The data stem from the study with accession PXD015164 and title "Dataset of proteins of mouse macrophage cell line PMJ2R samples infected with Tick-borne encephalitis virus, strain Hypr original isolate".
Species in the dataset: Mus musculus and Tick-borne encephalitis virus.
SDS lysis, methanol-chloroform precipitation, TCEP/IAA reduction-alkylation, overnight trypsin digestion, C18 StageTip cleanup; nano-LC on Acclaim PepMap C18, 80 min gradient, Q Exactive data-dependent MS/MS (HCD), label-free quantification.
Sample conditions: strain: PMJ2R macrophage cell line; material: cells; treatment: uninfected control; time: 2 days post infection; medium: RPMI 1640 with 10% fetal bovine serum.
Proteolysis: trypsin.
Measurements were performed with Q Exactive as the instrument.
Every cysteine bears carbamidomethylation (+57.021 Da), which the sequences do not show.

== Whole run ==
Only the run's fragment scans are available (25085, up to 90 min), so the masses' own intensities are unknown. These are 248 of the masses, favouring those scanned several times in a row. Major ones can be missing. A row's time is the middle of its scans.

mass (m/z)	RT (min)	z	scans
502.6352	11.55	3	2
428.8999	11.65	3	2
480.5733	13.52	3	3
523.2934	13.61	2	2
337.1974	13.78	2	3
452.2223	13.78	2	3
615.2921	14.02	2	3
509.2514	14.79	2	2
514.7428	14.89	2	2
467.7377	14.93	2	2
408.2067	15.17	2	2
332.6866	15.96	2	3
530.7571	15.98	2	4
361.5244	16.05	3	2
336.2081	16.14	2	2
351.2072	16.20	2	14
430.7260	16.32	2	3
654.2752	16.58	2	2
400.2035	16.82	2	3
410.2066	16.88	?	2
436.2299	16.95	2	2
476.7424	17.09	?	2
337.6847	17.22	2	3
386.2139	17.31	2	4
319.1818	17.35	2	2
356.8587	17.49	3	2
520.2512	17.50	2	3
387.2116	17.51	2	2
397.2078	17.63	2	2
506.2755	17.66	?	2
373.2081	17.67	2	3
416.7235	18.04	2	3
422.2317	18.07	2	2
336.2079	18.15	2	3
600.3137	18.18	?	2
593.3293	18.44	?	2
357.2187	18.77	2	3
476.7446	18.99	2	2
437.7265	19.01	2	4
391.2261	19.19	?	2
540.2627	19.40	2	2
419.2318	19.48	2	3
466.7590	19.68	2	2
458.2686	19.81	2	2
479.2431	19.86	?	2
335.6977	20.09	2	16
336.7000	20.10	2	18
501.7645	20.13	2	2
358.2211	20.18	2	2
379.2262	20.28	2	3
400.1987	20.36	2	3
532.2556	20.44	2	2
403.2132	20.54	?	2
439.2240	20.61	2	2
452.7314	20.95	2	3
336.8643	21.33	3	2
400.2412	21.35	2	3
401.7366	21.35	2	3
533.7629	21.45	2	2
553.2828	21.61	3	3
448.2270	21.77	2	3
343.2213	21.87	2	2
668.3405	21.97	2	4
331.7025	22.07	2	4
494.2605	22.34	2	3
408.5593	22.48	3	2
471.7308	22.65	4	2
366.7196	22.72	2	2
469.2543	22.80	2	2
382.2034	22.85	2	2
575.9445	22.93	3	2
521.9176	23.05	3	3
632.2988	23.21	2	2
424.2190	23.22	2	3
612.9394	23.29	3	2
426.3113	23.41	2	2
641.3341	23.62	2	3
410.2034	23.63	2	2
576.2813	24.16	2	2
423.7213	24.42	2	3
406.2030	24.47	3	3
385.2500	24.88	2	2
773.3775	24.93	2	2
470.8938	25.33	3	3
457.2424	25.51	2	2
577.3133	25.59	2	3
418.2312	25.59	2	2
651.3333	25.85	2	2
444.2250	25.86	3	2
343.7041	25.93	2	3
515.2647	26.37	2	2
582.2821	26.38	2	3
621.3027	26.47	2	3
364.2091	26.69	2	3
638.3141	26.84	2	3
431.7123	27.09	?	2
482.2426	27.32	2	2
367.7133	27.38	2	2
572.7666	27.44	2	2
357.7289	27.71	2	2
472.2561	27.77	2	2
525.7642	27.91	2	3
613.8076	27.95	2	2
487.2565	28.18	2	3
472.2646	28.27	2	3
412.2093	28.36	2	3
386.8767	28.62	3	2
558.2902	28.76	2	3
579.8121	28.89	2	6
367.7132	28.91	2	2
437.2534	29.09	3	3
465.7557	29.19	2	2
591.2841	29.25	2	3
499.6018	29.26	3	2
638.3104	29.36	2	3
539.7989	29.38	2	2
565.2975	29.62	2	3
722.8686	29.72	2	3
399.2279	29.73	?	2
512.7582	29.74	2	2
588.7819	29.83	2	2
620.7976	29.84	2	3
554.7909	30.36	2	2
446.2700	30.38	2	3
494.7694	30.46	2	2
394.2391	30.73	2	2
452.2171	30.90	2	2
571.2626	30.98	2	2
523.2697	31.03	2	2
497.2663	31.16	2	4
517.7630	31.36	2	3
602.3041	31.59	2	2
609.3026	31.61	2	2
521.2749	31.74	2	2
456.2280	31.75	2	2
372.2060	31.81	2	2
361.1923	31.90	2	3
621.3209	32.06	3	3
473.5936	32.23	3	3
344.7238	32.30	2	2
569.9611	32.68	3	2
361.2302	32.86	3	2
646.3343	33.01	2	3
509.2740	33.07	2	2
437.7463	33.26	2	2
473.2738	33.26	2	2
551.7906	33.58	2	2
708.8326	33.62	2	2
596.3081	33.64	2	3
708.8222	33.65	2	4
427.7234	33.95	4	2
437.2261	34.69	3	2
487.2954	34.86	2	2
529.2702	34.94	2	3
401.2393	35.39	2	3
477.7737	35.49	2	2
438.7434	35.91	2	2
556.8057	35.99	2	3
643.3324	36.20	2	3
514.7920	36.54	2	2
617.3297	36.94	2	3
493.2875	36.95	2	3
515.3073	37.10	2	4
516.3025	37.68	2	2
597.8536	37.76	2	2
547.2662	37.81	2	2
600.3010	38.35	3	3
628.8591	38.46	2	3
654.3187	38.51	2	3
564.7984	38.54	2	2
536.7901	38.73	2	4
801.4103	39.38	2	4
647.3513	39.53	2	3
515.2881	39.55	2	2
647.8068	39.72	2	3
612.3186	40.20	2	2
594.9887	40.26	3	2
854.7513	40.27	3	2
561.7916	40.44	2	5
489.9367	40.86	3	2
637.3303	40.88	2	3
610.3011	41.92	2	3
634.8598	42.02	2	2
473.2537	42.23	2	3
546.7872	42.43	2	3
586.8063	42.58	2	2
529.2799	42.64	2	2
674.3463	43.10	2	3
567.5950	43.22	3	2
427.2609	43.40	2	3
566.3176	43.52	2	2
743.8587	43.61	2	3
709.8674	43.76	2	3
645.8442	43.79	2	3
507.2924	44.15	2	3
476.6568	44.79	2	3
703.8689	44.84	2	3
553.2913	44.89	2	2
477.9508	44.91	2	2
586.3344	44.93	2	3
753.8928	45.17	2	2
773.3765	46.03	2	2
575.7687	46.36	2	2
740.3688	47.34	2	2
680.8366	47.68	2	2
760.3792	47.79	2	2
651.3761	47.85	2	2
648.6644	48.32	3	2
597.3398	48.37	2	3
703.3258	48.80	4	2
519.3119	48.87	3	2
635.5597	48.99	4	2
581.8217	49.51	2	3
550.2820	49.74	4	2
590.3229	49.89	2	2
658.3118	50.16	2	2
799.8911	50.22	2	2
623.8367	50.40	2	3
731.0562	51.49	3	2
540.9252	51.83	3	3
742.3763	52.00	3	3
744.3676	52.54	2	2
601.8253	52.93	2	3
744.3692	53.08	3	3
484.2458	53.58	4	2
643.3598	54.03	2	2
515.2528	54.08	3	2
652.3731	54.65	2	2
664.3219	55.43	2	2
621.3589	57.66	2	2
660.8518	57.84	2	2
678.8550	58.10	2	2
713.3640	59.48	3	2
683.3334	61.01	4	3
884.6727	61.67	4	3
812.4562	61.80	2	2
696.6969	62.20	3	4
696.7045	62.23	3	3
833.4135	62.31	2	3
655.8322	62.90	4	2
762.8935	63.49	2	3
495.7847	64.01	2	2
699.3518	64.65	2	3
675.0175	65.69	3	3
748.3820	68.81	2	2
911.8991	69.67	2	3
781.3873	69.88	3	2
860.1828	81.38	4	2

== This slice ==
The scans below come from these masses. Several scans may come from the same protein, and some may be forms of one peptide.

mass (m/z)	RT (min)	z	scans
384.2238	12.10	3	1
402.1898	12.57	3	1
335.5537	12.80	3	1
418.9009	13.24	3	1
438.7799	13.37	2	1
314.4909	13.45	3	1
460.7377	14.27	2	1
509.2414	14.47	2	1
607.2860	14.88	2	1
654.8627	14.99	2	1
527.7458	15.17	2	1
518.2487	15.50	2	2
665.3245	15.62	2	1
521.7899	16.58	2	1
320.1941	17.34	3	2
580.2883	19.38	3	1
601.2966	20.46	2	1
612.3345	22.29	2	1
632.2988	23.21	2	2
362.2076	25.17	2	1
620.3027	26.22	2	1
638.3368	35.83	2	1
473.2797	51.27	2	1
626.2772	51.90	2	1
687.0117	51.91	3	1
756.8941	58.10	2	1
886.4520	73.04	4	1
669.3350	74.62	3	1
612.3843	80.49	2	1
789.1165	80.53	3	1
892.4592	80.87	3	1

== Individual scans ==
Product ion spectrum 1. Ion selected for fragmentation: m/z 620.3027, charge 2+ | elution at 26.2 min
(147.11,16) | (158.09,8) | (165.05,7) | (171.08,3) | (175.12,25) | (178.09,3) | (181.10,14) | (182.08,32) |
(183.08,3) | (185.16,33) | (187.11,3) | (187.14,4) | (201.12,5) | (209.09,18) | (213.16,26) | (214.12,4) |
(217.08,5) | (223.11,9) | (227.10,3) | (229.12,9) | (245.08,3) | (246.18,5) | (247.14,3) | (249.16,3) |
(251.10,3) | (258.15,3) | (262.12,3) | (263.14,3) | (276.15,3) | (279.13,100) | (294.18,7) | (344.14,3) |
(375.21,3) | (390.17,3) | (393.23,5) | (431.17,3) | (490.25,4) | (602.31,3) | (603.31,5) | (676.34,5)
Top candidate: AEANQHVVDEK (moderate)
Source protein: Regulator of G-protein signaling 19 (Rgs19, Q9CX84), if the peptide is right
Fragment matches:
  147.11 y1
  258.15 y2-H2O
  276.15 y2
  490.25 y4

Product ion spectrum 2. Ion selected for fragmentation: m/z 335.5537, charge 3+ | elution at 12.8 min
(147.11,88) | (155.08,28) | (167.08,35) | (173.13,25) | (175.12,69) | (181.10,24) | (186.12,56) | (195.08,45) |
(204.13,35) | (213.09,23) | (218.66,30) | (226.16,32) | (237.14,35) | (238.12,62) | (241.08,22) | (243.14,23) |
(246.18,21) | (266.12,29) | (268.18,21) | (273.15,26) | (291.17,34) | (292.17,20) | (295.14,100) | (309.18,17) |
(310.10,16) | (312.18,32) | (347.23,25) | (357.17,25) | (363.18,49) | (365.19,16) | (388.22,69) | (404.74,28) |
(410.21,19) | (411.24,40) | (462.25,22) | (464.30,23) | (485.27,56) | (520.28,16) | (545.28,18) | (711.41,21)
Top candidate: KRPVIVHR (high)
Source protein: Threonine--tRNA ligase 1, cytoplasmic (Tars1, Q9D0R2)
Fragment matches:
  175.12 y1
  268.18 b2-NH3
  312.18 y2
  411.24 y3
  464.30 b4-NH3

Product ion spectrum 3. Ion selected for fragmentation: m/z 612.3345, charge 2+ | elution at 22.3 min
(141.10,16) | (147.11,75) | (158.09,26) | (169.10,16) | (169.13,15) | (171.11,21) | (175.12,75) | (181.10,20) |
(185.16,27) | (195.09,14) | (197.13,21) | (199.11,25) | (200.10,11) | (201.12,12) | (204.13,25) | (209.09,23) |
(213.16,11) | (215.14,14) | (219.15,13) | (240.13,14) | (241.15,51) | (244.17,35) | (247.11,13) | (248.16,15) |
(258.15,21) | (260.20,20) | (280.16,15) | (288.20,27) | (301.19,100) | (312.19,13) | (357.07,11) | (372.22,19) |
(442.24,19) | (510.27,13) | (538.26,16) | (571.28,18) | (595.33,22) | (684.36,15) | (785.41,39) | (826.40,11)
Top candidate: EPVITLEGHTK (very high)
Source protein: Coronin-1A (Coro1a, O89053)
Fragment matches:
  147.11 y1
  199.11 a2
  209.09 b2-H2O
  248.16 y2
  442.24 y4
  571.28 y5
  684.36 y6
  785.41 y7

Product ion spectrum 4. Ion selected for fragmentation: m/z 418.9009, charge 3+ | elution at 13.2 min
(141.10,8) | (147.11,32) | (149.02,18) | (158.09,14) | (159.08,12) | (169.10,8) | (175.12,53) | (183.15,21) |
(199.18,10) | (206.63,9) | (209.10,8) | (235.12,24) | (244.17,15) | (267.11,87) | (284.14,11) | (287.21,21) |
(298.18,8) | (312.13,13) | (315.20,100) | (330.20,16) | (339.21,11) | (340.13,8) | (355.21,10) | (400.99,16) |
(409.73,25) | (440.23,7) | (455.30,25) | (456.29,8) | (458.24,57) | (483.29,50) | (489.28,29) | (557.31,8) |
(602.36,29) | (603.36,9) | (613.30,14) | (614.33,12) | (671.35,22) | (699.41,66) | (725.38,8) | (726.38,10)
Top candidate: EPVTQPLGGSIR as its M+1 isotope (moderate)
Source protein: Microtubule-associated serine/threonine-protein kinase 4 (Mast4, Q811L6), if the peptide is right
Fragment matches:
  158.09 y1-NH3
  175.12 y1
  298.18 a3
  339.21 internal QPL
  489.28 y5
  602.36 y6
  699.41 y7

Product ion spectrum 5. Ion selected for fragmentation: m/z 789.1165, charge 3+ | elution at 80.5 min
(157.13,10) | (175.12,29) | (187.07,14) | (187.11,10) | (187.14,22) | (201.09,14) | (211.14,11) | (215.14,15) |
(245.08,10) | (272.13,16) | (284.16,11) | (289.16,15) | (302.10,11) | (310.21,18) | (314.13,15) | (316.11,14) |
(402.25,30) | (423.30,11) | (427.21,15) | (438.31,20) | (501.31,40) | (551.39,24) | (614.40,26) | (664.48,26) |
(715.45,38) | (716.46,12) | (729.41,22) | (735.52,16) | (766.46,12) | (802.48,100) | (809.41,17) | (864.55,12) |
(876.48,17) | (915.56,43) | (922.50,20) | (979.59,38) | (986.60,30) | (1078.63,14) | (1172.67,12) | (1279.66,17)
Top candidate: KPLVIIAEDVDGEALSTLVLNR (very high)
Source protein: 60 kDa heat shock protein, mitochondrial (Hspd1, P63038)
Fragment matches:
  175.12 y1
  187.07 internal GE
  187.14 internal TL-CO
  201.09 internal AE
  211.14 b4-NH3 2+
  215.14 internal TL
  245.08 internal ED
  272.13 y2-NH3
  289.16 y2
  302.10 internal DGE
  310.21 internal PLV
  316.11 internal AED
  402.25 y3
  438.31 b4
  501.31 y4
  551.39 b5
  614.40 y5
  664.48 b6
  715.45 y6
  735.52 b7
  802.48 y7
  864.55 b8
  876.48 b17 2+
  915.56 y8
  979.59 b9
  986.60 y9
  1078.63 b10
  1172.67 y11

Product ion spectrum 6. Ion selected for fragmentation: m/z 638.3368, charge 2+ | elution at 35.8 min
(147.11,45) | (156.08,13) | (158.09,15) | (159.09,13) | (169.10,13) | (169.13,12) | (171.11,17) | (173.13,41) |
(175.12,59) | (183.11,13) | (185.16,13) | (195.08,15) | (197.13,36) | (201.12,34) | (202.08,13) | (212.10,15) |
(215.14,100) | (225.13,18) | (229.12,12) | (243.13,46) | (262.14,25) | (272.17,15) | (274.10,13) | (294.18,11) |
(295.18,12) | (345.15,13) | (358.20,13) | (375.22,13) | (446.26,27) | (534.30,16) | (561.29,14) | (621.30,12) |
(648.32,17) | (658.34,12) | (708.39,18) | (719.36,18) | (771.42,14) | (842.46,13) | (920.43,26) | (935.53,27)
Top candidate: NPEGGLYVAVTR (high)
Source protein: NADPH oxidase 2 (Cybb, Q61093)
Fragment matches:
  158.09 y1-NH3
  175.12 y1
  195.08 b2-NH3
  212.10 b2
  358.20 y3-NH3
  446.26 y4
  708.39 y6
  935.53 y9

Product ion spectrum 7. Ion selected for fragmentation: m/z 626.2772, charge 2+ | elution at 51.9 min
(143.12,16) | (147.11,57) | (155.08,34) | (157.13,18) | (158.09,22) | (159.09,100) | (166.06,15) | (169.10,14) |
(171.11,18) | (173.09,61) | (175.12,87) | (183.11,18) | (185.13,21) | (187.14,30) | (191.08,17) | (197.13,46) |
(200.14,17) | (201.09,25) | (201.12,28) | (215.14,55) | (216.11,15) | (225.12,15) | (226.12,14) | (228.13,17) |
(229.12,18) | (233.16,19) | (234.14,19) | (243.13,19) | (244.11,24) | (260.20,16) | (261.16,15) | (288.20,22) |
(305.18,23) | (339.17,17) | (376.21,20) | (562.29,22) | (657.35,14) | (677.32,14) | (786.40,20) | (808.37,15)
Top candidate: AEGWMDWAASK (very high)
Source protein: Protein NDRG1 (Ndrg1, Q62433)
Fragment matches:
  147.11 y1
  159.09 imm(W)
  173.09 a2
  201.09 b2
  234.14 y2
  305.18 y3
  339.17 y6 2+
  562.29 y5
  677.32 y6
  808.37 y7

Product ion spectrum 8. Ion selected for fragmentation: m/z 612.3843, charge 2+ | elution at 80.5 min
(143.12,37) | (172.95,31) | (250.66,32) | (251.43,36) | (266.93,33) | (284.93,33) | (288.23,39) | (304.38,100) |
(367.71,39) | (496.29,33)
Top candidate: WVIPALKQIR (low)
Source protein: Ubiquitin carboxyl-terminal hydrolase 9X (Usp9x, P70398), if the peptide is right
Fragment matches:
  496.29 b4

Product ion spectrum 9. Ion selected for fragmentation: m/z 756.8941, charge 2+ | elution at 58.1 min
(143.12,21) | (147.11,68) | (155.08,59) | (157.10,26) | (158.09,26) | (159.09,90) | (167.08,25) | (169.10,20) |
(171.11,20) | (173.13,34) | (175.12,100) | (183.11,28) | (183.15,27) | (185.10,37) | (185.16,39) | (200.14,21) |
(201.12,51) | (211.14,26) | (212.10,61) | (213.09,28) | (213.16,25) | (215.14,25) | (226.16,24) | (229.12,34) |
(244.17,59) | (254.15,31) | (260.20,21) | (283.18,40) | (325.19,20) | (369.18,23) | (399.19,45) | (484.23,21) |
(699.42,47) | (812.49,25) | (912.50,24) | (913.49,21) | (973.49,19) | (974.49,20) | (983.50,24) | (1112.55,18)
Top candidate: VGENVSDVTPSRPR (low); alternatively GPGVDLPSVDLSMPK as its M+1 isotope (very low)
Another sequence also explains some of the peaks.
Source protein: Gamma-tubulin complex component 6 (Tubgcp6, G5E8P0), if the peptide is right
Fragment matches (first sequence):
  157.10 b2
  158.09 y1-NH3
  175.12 y1
  812.49 y7

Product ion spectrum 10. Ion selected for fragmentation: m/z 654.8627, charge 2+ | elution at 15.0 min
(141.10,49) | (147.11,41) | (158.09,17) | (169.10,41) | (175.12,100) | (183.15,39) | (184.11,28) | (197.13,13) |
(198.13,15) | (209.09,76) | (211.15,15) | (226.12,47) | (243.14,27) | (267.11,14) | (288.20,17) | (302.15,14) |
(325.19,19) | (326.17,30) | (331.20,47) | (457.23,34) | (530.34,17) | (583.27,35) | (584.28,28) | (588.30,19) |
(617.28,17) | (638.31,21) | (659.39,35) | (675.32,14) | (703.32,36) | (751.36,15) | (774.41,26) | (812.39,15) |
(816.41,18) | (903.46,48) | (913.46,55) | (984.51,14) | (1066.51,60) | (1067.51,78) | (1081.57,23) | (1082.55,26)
Top candidate: NIVQDLPPTPSK (low); alternatively RAPPWREGLAR (very low)
Another sequence also explains some of the peaks.
Source protein: Dynein, axonemal, heavy chain 10 (Dnah10, D3YYQ8), if the peptide is right
Fragment matches (first sequence):
  147.11 y1
  331.20 y3
  1081.57 y10

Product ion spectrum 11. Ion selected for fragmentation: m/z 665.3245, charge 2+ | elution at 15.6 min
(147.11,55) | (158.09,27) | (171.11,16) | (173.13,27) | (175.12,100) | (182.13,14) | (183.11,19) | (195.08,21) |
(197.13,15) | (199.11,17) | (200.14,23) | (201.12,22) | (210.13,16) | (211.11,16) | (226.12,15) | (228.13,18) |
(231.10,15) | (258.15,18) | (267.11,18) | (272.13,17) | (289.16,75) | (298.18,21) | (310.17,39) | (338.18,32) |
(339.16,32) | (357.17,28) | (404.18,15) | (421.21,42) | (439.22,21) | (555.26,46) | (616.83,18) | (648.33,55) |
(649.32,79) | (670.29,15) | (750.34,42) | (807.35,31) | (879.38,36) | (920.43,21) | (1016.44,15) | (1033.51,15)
Top candidate: SLLHEGSESTNR (very high)
Source protein: Phosphatidylinositol 3,4,5-trisphosphate 5-phosphatase 1 (Inpp5d, Q9ES52)
Fragment matches:
  158.09 y1-NH3
  173.13 a2
  175.12 y1
  183.11 b2-H2O
  201.12 b2
  272.13 y2-NH3
  289.16 y2
  750.34 y7
  879.38 y8
  1016.44 y9
Probable co-eluting peptide: TPVLLHDHNER [z=2] - b2 199.11, b3 298.18, y4 555.26, y5 670.29, y6 807.35, y7 920.43, y8 1033.51

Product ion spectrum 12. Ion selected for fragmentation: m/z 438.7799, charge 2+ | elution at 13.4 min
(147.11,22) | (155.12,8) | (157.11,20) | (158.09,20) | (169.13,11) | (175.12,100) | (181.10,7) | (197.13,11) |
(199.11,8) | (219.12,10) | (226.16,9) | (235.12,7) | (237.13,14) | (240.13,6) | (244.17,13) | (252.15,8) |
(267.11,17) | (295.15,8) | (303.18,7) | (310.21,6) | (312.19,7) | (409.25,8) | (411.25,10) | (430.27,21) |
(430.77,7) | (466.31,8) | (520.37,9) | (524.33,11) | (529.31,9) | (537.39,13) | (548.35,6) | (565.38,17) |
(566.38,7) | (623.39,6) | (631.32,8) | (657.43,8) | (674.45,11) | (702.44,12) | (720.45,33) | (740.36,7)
Top candidate: RPVIVHR (very high)
Source protein: Threonine--tRNA ligase 1, cytoplasmic (Tars1, Q9D0R2)
Fragment matches:
  157.11 y1-H2O
  158.09 y1-NH3
  169.13 internal PV-CO
  175.12 y1
  197.13 internal PV
  237.13 b2-NH3
  295.15 y2-NH3
  411.25 y3
  430.27 p-NH3 2+
  466.31 b4
  524.33 y4
  548.35 b5-NH3
  565.38 b5
  623.39 y5
  702.44 b6
  720.45 y6

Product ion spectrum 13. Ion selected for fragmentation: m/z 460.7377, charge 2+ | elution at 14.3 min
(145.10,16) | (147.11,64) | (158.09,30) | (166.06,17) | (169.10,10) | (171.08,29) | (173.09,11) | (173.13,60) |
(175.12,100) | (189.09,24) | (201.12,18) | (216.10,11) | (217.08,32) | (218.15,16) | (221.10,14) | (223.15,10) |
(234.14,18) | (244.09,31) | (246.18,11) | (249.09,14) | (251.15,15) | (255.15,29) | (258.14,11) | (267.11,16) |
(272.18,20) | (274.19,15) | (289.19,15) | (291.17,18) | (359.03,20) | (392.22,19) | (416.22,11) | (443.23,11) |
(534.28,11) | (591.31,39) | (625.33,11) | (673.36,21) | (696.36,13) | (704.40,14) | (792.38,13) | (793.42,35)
Top candidate: TDLGAATGSK (very high)
Source protein: H/ACA ribonucleoprotein complex subunit 2 (Nhp2, Q9CRB2)
Fragment matches:
  147.11 y1
  189.09 a2
  217.08 b2
  234.14 y2
  291.17 y3
  392.22 y4
  534.28 y6
  591.31 y7
  704.40 y8

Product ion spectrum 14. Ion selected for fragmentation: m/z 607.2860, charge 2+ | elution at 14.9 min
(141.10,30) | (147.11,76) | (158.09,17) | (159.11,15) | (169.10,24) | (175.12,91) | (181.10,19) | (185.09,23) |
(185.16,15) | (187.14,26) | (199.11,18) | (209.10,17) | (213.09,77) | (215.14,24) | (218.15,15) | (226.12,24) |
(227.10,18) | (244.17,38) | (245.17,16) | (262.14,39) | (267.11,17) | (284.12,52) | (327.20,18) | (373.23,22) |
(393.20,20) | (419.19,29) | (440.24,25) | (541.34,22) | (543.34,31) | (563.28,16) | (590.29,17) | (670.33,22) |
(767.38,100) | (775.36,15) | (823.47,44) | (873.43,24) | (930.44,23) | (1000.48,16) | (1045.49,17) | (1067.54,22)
Top candidate: APDYPTEGAHR (very high)
Source protein: NIF3-like protein 1 (Nif3l1, Q9EQ80)
Fragment matches:
  141.10 a2
  158.09 y1-NH3
  169.10 b2
  175.12 y1
  284.12 b3
  440.24 y4
  670.33 y6
  767.38 y7
  930.44 y8

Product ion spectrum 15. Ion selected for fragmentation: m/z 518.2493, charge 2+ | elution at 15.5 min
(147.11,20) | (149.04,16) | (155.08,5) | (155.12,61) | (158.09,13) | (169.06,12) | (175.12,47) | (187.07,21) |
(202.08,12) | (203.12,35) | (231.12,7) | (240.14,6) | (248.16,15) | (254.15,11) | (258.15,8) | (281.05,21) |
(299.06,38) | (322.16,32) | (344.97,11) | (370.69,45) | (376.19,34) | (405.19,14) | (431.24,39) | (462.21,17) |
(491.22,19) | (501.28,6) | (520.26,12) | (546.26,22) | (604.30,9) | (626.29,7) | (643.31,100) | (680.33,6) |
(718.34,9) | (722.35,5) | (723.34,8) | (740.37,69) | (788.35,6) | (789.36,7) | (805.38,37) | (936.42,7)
Top candidate: VMSNLDSNR (very high)
Source protein: Protein S100-A4 (S100a4, P07091)
Fragment matches:
  158.09 y1-NH3
  175.12 y1
  203.12 a2
  231.12 b2
  376.19 y3
  491.22 y4
  604.30 y5
  718.34 y6
  788.35 y7-NH3
  789.36 y7-NH3 13C
  805.38 y7
  936.42 y8

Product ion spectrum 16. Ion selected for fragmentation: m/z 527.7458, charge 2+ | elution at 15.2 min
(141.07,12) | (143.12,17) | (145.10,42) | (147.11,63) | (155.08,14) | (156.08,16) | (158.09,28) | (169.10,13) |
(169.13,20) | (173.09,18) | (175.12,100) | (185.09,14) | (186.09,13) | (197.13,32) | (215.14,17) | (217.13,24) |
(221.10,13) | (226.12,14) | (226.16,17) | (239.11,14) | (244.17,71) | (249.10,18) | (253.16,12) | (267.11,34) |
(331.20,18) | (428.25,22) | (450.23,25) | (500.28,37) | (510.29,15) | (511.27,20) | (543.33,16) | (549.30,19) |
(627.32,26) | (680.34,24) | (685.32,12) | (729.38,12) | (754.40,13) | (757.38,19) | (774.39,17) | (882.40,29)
Top candidate: TASDMVSTSR (very high)
Source protein: 26S proteasome non-ATPase regulatory subunit 12 (Psmd12, Q9D8W5)
Fragment matches:
  145.10 a2
  155.08 b2-H2O
  158.09 y1-NH3
  173.09 b2
  175.12 y1
  450.23 y4
  549.30 y5
  680.34 y6
  882.40 y8

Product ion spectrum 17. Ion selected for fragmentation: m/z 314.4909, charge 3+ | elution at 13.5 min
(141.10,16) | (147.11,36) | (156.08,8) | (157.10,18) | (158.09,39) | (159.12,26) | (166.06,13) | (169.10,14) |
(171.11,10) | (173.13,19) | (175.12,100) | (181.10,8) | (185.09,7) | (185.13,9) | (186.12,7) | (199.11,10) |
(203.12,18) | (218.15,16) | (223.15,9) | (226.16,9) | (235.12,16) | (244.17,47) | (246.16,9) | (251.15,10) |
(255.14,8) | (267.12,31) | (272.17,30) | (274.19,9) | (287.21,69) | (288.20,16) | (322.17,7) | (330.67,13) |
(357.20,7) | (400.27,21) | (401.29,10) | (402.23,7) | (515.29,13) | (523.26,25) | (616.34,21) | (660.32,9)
Top candidate: SPPHSNFR (high)
Source protein: Integrin alpha-M (Itgam, P05555)
Fragment matches:
  157.10 a2
  158.09 y1-NH3
  175.12 y1
  185.09 b2
  330.67 y5 2+
  523.26 y4
  660.32 y5

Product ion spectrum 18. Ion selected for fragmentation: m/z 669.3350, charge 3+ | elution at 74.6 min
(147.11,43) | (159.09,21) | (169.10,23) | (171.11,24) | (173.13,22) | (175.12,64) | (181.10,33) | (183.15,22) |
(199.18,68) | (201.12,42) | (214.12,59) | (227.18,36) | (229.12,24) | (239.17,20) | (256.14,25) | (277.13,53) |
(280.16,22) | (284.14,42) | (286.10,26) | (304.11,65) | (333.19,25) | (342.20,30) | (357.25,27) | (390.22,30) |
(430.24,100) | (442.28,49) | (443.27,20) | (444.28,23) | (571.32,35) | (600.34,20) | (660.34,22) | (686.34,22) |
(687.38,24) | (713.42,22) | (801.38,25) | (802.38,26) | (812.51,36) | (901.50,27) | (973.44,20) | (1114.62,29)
Top candidate: VNPTVFFDITADDEPLGR (high)
Source protein: Peptidyl-prolyl cis-trans isomerase A (Ppia, P17742)
Fragment matches:
  175.12 y1
  214.12 b2
  442.28 y4
  571.32 y5
  686.34 y6
  801.38 y7
  802.38 y7 13C
  973.44 y9

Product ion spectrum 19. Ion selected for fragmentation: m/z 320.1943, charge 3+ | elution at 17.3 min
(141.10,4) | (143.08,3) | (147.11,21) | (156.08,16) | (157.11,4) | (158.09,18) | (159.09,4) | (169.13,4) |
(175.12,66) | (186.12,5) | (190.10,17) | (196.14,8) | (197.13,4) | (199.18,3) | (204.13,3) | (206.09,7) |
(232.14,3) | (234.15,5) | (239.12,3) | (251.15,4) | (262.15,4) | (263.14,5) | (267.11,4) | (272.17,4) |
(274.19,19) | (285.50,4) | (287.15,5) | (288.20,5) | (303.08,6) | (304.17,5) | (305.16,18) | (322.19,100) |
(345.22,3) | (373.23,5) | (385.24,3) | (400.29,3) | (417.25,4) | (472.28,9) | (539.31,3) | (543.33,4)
Top candidate: TRLGVDIGK (low)
Source protein: ADP/ATP translocase 4 (Slc25a31, Q3V132), if the peptide is right
Fragment matches:
  147.11 y1
  186.12 b3 2+
  204.13 y2

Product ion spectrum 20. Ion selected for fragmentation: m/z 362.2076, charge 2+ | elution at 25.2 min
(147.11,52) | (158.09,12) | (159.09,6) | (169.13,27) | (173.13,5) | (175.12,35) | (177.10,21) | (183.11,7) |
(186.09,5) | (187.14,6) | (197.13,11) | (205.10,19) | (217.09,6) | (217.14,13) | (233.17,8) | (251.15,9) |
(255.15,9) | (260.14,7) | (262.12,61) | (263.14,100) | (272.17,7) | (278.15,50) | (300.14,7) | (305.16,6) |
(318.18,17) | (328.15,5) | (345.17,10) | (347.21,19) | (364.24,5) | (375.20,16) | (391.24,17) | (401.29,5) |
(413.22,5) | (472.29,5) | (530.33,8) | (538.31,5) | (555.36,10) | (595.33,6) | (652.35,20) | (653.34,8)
Top candidate: not identified

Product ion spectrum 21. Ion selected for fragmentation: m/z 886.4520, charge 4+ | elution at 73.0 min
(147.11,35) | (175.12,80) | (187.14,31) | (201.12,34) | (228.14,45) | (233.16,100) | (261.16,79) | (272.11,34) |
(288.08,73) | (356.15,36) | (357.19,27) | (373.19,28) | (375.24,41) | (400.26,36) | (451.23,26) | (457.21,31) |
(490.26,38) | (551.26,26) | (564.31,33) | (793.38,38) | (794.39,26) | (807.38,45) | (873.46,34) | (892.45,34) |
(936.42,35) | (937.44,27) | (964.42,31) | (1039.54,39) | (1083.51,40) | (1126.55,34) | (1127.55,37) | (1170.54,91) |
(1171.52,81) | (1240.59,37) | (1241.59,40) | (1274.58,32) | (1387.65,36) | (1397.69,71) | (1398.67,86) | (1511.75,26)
Top candidate: no reliable match

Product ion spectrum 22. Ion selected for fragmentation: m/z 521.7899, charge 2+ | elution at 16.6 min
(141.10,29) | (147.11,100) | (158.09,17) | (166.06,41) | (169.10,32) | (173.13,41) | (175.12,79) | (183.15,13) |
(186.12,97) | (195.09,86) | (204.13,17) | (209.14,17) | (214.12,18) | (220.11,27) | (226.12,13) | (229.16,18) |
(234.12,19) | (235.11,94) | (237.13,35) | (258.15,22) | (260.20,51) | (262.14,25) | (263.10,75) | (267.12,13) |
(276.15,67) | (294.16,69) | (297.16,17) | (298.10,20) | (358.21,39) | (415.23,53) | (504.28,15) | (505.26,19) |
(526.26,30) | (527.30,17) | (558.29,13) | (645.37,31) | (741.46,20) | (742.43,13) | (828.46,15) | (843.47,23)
Top candidate: APGAQFIPNK (low); alternatively NVTAIQGPGGK as its M+1 isotope (very low)
Another sequence also explains some of the peaks.
Source protein: Transformation/transcription domain-associated protein (Trrap, E9PWT1), if the peptide is right
Fragment matches (first sequence):
  141.10 a2
  147.11 y1
  169.10 b2
  226.12 b3
  297.16 b4
  358.21 y3

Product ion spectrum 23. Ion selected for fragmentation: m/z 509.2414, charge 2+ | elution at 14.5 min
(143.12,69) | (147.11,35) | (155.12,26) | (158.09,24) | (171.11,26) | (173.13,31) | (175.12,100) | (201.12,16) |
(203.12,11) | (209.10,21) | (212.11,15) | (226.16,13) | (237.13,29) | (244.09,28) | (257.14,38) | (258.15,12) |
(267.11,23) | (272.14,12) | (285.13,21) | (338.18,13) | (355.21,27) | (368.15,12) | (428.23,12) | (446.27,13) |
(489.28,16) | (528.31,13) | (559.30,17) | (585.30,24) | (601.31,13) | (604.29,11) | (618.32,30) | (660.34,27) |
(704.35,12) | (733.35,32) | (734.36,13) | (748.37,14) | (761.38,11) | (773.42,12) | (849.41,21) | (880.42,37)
Top candidate: HFDETVNR (very high)
Source protein: Dolichyl-diphosphooligosaccharide--protein glycosyltransferase subunit 1 (Rpn1, Q91YQ5)
Fragment matches:
  158.09 y1-NH3
  175.12 y1
  257.14 a2
  272.14 y2-NH3
  285.13 b2
  489.28 y4
  618.32 y5
  733.35 y6
  880.42 y7

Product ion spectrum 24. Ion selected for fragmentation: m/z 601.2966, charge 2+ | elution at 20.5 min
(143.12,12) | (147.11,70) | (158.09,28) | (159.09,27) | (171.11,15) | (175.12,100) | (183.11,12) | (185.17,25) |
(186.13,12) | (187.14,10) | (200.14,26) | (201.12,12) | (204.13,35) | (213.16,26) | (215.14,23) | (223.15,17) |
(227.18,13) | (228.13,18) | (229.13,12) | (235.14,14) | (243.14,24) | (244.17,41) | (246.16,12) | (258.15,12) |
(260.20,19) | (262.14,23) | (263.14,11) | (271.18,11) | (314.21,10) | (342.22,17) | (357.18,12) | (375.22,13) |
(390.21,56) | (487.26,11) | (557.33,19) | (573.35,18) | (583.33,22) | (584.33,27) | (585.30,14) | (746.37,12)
Top candidate: NIPMSAGPSEAK (high)
Source protein: Phosphatidylinositol 3,4,5-trisphosphate 5-phosphatase 1 (Inpp5d, Q9ES52)
Fragment matches:
  147.11 y1
  200.14 a2
  201.12 y2-NH3
  228.13 b2
  746.37 y8

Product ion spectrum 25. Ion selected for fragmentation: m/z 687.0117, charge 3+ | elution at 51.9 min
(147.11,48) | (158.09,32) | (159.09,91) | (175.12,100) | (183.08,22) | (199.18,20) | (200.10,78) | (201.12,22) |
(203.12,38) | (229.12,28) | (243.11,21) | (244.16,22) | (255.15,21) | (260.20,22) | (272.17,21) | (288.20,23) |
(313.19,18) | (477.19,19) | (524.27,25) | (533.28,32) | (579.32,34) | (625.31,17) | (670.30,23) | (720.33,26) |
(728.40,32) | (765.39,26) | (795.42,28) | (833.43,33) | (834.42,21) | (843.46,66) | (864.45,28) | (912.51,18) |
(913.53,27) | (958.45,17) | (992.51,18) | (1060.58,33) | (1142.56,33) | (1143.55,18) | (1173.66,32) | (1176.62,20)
Top candidate: VENQENVSNLVIDDTELK (high)
Source protein: Adenylyl cyclase-associated protein 1 (Cap1, P40124)
Fragment matches:
  147.11 y1
  201.12 a2
  229.12 b2
  260.20 y2
  720.33 y6
  833.43 y7

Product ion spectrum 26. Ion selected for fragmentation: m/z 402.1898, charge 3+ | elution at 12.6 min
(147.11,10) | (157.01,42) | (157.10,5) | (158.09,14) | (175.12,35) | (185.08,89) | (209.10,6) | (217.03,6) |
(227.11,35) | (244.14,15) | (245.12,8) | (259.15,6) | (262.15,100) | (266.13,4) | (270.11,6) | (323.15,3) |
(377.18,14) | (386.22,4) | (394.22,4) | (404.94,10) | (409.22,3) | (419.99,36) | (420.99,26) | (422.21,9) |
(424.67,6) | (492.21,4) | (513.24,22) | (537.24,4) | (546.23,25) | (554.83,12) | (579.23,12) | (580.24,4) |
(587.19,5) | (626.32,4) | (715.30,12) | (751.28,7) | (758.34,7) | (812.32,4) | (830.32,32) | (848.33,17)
Top candidate: ISRPGDSDDSR (very high)
Source protein: Heterogeneous nuclear ribonucleoprotein L (Hnrnpl, Q8R081)
Fragment matches:
  158.09 y1-NH3
  175.12 y1
  244.14 y2-H2O
  245.12 y2-NH3
  262.15 y2
  270.11 internal PGD
  377.18 y3
  424.67 y8 2+
  492.21 y4
  546.23 y10 2+
  579.23 y5
  587.19 internal PGDSDD
  626.32 b6
  751.28 y7
  830.32 y8-H2O
  848.33 y8

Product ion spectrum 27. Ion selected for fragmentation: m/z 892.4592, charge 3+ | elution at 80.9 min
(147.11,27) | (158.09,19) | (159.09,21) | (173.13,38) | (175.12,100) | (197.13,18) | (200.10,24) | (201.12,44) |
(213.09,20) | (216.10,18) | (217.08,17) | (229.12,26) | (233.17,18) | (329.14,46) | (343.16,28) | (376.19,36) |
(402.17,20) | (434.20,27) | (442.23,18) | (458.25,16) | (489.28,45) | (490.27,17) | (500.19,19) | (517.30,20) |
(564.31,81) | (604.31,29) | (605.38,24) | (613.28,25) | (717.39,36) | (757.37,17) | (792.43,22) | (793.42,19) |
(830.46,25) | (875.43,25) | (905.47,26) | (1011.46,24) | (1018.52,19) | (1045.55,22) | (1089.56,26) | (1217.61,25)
Top candidate: LLEEVQACFSRPPSVVVSCAGITR (low)
Source protein: (3R)-3-hydroxyacyl-CoA dehydrogenase (Hsd17b8, P50171), if the peptide is right
Fragment matches:
  158.09 y1-NH3
  175.12 y1
  517.30 y5
  793.42 y15 2+

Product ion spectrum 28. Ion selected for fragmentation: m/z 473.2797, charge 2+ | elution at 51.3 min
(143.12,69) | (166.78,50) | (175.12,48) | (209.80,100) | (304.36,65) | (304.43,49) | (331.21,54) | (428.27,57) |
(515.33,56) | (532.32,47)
Top candidate: LWKITER (moderate)
Source protein: Serine/threonine-protein phosphatase 2A 55 kDa regulatory subunit B gamma isoform (Ppp2r2c, Q8BG02), if the peptide is right
Fragment matches:
  175.12 y1
  428.27 b3

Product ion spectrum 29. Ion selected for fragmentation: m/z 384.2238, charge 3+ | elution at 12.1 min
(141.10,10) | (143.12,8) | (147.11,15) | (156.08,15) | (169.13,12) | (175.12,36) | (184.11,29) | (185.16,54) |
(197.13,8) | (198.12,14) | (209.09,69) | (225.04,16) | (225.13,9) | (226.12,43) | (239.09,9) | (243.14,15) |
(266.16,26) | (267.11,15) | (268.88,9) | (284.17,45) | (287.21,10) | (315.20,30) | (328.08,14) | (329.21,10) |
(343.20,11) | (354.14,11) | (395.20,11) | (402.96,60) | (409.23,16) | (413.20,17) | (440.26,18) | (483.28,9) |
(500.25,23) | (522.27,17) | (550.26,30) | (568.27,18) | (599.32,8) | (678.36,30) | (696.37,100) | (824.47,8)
Top candidate: VINKPVSEHK (very high)
Source protein: NAD-dependent malic enzyme, mitochondrial (Me2, Q99KE1)
Fragment matches:
  147.11 y1
  185.16 a2
  266.16 y2-H2O
  284.17 y2
  395.20 y3-H2O
  413.20 internal PVSE
  500.25 y4
  550.26 internal PVSEH
  599.32 y5
  678.36 y6-H2O
  696.37 y6
  824.47 y7

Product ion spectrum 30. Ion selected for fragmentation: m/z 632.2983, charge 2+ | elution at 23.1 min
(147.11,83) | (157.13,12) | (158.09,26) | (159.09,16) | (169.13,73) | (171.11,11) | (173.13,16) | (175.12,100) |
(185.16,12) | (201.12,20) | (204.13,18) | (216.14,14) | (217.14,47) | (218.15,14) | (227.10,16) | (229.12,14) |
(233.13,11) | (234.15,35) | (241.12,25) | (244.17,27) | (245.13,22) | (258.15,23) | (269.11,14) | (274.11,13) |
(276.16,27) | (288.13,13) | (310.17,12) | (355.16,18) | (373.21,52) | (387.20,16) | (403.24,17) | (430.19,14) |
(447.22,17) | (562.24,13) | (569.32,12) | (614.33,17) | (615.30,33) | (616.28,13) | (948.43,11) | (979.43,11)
Top candidate: LMATGDLDQDGK (very high)
Source protein: Plastin-2 (Lcp1, Q61233)
Fragment matches:
  147.11 y1
  204.13 y2
  217.14 a2
  245.13 b2
  430.19 y4-NH3
  447.22 y4
  562.24 y5
  948.43 y9

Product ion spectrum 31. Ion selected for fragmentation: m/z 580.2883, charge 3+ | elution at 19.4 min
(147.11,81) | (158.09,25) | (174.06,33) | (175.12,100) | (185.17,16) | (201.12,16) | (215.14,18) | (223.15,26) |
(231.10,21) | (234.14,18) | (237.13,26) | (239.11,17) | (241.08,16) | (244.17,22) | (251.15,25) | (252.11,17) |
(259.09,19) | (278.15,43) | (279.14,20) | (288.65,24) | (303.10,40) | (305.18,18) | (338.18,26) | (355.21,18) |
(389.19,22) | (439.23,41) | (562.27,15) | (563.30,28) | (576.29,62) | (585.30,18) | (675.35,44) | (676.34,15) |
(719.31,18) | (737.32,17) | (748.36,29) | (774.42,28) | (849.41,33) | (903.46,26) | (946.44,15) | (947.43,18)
Top candidate: EEIHNNVEVVHTYR (very high)
Source protein: Protein NDRG1 (Ndrg1, Q62433)
Fragment matches:
  158.09 y1-NH3
  175.12 y1
  231.10 a2
  241.08 b2-H2O
  259.09 b2
  288.65 y4 2+
  338.18 y2
  439.23 y3
  576.29 y4
  675.35 y5
  719.31 b6-H2O
  737.32 b6
  774.42 y6
  903.46 y7
  947.43 b8-H2O

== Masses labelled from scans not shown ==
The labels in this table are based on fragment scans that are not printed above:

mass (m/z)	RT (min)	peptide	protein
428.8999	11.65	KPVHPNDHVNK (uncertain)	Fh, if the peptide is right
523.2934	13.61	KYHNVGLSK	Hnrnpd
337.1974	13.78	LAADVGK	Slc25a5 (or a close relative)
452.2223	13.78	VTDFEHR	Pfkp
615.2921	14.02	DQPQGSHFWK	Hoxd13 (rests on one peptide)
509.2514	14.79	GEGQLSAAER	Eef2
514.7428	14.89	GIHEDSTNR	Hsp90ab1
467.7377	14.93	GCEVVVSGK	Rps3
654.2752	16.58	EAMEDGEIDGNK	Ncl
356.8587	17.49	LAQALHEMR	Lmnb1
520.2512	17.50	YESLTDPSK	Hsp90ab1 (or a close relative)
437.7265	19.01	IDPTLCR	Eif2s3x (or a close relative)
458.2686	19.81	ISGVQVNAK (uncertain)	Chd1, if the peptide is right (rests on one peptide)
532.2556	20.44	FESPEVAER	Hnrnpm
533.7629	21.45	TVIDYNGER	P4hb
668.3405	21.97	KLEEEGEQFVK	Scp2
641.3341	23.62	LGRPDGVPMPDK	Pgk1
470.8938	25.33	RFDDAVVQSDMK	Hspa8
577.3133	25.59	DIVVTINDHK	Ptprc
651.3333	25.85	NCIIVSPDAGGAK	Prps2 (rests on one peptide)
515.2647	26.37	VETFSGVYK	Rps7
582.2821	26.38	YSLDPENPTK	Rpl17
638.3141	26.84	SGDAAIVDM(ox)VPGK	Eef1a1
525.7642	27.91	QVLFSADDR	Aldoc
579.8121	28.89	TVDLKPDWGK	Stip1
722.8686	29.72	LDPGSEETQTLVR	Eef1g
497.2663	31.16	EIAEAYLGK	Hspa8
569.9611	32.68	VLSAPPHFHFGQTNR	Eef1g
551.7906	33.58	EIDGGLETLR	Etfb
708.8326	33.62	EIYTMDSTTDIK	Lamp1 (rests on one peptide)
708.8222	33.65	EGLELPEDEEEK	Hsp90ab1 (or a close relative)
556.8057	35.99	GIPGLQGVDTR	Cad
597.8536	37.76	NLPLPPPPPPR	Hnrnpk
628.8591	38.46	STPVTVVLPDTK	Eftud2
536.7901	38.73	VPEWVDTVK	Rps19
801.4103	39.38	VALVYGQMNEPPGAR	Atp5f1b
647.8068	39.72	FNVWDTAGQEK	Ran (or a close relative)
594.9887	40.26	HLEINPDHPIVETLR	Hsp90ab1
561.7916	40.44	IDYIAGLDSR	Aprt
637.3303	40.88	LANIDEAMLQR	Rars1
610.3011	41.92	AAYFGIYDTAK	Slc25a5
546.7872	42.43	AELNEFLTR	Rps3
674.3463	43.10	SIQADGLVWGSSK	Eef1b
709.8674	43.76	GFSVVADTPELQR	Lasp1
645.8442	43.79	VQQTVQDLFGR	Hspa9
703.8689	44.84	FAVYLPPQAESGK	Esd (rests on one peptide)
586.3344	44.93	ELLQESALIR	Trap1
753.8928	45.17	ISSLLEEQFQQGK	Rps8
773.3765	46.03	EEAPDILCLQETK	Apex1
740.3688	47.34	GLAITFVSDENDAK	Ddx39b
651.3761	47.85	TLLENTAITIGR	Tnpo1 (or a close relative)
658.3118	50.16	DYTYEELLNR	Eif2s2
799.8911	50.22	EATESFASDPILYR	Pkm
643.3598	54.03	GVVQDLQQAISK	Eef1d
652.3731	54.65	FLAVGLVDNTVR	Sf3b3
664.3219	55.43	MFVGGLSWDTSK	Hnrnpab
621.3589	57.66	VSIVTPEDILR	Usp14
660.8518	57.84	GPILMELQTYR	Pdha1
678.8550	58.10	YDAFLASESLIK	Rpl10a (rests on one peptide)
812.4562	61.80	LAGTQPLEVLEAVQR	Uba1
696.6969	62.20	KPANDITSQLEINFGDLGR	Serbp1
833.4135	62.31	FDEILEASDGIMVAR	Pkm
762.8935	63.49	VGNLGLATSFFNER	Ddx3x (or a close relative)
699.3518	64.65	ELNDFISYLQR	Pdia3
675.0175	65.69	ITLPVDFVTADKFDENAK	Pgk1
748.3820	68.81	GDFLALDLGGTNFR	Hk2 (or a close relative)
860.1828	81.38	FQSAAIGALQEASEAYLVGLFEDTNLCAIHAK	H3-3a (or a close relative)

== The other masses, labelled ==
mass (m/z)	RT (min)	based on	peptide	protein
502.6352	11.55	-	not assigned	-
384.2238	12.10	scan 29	VINKPVSEHK	Me2
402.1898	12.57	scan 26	ISRPGDSDDSR	Hnrnpl
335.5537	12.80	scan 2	KRPVIVHR	Tars1
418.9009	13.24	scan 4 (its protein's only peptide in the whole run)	EPVTQPLGGSIR as its M+1 isotope (uncertain)	Mast4, if the peptide is right (rests on one peptide)
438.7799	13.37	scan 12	RPVIVHR	Tars1
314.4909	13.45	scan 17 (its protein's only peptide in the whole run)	SPPHSNFR	Itgam (rests on one peptide)
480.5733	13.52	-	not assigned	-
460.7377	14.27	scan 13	TDLGAATGSK	Nhp2
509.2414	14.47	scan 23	HFDETVNR	Rpn1
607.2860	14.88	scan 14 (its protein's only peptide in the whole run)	APDYPTEGAHR	Nif3l1 (rests on one peptide)
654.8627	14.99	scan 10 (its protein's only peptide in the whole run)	NIVQDLPPTPSK (uncertain)	Dnah10, if the peptide is right (rests on one peptide)
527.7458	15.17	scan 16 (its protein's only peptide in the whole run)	TASDMVSTSR	Psmd12 (rests on one peptide)
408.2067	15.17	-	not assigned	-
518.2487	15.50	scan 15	VMSNLDSNR	S100a4
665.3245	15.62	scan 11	SLLHEGSESTNR	Inpp5d
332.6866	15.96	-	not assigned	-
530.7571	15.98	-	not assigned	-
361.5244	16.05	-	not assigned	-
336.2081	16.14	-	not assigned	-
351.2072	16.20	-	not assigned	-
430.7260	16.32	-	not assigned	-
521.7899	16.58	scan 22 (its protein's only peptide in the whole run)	APGAQFIPNK (uncertain)	Trrap, if the peptide is right (rests on one peptide)
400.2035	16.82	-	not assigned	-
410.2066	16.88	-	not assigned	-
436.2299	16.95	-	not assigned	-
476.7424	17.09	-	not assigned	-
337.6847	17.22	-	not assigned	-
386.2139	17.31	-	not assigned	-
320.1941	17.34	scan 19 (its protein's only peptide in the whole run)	TRLGVDIGK (uncertain)	Slc25a31, if the peptide is right (rests on one peptide)
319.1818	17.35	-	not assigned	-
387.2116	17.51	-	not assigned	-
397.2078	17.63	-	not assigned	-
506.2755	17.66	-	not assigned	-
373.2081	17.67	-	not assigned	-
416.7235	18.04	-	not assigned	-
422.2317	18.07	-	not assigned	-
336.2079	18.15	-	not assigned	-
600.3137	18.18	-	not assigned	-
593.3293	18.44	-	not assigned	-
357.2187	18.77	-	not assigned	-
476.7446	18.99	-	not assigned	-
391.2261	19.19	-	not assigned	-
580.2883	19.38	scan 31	EEIHNNVEVVHTYR	Ndrg1
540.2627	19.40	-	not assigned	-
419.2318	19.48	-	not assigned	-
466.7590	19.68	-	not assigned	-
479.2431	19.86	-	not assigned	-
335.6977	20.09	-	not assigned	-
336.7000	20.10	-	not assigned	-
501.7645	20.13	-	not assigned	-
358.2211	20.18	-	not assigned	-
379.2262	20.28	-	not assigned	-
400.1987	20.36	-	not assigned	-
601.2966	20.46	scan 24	NIPMSAGPSEAK	Inpp5d
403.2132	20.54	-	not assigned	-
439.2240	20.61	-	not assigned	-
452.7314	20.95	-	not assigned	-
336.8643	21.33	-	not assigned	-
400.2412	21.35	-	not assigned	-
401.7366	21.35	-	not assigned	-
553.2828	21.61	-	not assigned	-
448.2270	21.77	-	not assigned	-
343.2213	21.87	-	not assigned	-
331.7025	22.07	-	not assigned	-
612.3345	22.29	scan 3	EPVITLEGHTK	Coro1a
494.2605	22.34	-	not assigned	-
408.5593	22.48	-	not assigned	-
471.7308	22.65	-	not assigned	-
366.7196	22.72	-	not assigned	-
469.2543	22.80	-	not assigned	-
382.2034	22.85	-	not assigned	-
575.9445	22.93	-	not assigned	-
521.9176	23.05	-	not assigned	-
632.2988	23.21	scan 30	LMATGDLDQDGK	Lcp1
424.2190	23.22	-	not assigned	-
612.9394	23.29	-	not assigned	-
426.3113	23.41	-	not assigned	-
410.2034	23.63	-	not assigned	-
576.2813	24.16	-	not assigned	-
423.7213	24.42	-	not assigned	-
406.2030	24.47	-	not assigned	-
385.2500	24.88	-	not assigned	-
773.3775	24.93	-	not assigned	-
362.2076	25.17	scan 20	not assigned	-
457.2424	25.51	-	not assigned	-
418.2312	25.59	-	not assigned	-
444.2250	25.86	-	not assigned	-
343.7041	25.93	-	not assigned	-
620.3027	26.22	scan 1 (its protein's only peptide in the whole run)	AEANQHVVDEK (uncertain)	Rgs19, if the peptide is right (rests on one peptide)
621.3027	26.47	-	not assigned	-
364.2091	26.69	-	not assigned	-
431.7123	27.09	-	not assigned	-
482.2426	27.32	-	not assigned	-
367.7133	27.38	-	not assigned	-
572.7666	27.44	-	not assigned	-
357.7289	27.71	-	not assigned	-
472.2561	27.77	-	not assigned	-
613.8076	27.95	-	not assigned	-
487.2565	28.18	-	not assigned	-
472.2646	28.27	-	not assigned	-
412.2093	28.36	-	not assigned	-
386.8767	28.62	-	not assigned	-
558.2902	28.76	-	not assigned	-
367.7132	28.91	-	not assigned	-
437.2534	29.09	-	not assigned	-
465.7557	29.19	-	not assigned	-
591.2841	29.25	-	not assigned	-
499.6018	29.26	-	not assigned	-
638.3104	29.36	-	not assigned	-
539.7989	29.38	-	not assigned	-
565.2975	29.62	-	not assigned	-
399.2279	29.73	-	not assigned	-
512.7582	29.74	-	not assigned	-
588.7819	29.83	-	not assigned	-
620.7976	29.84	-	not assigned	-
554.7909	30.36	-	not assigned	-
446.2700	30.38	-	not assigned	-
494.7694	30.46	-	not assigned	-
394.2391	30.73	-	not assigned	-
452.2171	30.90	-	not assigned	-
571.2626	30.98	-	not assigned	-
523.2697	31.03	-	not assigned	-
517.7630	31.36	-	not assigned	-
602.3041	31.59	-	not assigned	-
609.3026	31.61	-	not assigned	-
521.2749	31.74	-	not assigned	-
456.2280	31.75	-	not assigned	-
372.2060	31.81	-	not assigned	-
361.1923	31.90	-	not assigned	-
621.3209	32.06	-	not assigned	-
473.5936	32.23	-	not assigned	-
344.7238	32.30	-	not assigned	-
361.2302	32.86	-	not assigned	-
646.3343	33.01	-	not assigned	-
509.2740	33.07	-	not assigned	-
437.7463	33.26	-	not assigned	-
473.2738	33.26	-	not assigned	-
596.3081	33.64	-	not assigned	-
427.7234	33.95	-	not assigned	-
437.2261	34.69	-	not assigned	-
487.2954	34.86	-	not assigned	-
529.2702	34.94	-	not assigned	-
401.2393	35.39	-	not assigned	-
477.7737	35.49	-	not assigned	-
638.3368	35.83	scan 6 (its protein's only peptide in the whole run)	NPEGGLYVAVTR	Cybb (rests on one peptide)
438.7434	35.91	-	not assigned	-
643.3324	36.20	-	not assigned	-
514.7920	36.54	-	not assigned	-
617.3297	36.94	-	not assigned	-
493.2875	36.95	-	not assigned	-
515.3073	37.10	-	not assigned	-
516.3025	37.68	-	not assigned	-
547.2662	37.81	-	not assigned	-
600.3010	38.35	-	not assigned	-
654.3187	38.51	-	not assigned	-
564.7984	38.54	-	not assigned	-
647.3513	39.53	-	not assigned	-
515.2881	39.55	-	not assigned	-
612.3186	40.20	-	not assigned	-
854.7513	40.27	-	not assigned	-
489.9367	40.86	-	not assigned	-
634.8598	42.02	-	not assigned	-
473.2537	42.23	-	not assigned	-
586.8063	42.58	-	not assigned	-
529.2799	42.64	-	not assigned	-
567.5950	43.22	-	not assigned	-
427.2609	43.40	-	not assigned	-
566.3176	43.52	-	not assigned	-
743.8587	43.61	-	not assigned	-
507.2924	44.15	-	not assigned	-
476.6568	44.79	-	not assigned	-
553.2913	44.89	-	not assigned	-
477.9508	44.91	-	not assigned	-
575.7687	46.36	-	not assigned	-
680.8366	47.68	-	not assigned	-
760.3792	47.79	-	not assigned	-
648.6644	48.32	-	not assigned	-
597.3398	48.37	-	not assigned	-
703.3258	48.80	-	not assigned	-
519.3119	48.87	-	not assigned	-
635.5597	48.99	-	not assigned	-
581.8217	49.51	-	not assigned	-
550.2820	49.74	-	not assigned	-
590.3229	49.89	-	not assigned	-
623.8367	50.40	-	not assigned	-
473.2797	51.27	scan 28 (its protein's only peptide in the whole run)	LWKITER (uncertain)	Ppp2r2c, if the peptide is right (rests on one peptide)
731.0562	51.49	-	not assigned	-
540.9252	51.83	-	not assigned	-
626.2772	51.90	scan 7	AEGWMDWAASK	Ndrg1
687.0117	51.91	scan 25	VENQENVSNLVIDDTELK	Cap1
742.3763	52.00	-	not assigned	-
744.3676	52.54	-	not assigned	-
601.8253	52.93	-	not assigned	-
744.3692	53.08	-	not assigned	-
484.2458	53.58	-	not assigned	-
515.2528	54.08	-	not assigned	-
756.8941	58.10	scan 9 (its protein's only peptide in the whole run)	VGENVSDVTPSRPR (uncertain)	Tubgcp6, if the peptide is right (rests on one peptide)
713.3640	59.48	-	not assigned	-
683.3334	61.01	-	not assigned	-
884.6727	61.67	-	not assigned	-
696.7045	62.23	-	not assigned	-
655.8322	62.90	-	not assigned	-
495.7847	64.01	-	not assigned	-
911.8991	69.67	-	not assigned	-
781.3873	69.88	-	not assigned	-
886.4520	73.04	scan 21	not assigned	-
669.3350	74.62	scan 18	VNPTVFFDITADDEPLGR	Ppia
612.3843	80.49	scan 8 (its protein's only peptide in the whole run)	WVIPALKQIR (uncertain)	Usp9x, if the peptide is right (rests on one peptide)
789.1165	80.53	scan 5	KPLVIIAEDVDGEALSTLVLNR	Hspd1
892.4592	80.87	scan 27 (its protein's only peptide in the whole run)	LLEEVQACFSRPPSVVVSCAGITR (uncertain)	Hsd17b8, if the peptide is right (rests on one peptide)

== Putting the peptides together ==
- Scans 2 and 12: 2 peptides of Threonine--tRNA ligase 1, cytoplasmic (Tars1, Q9D0R2). These scans cover residues 583-590 of its 722 residues.
- Scans 7 and 31: 2 peptides of Protein NDRG1 (Ndrg1, Q62433). These scans cover residues 169-179 and 199-212 of its 394 residues.
- Scans 11 and 24: 2 peptides of Phosphatidylinositol 3,4,5-trisphosphate 5-phosphatase 1 (Inpp5d, Q9ES52). These scans cover residues 133-144 and 284-295 of its 1191 residues.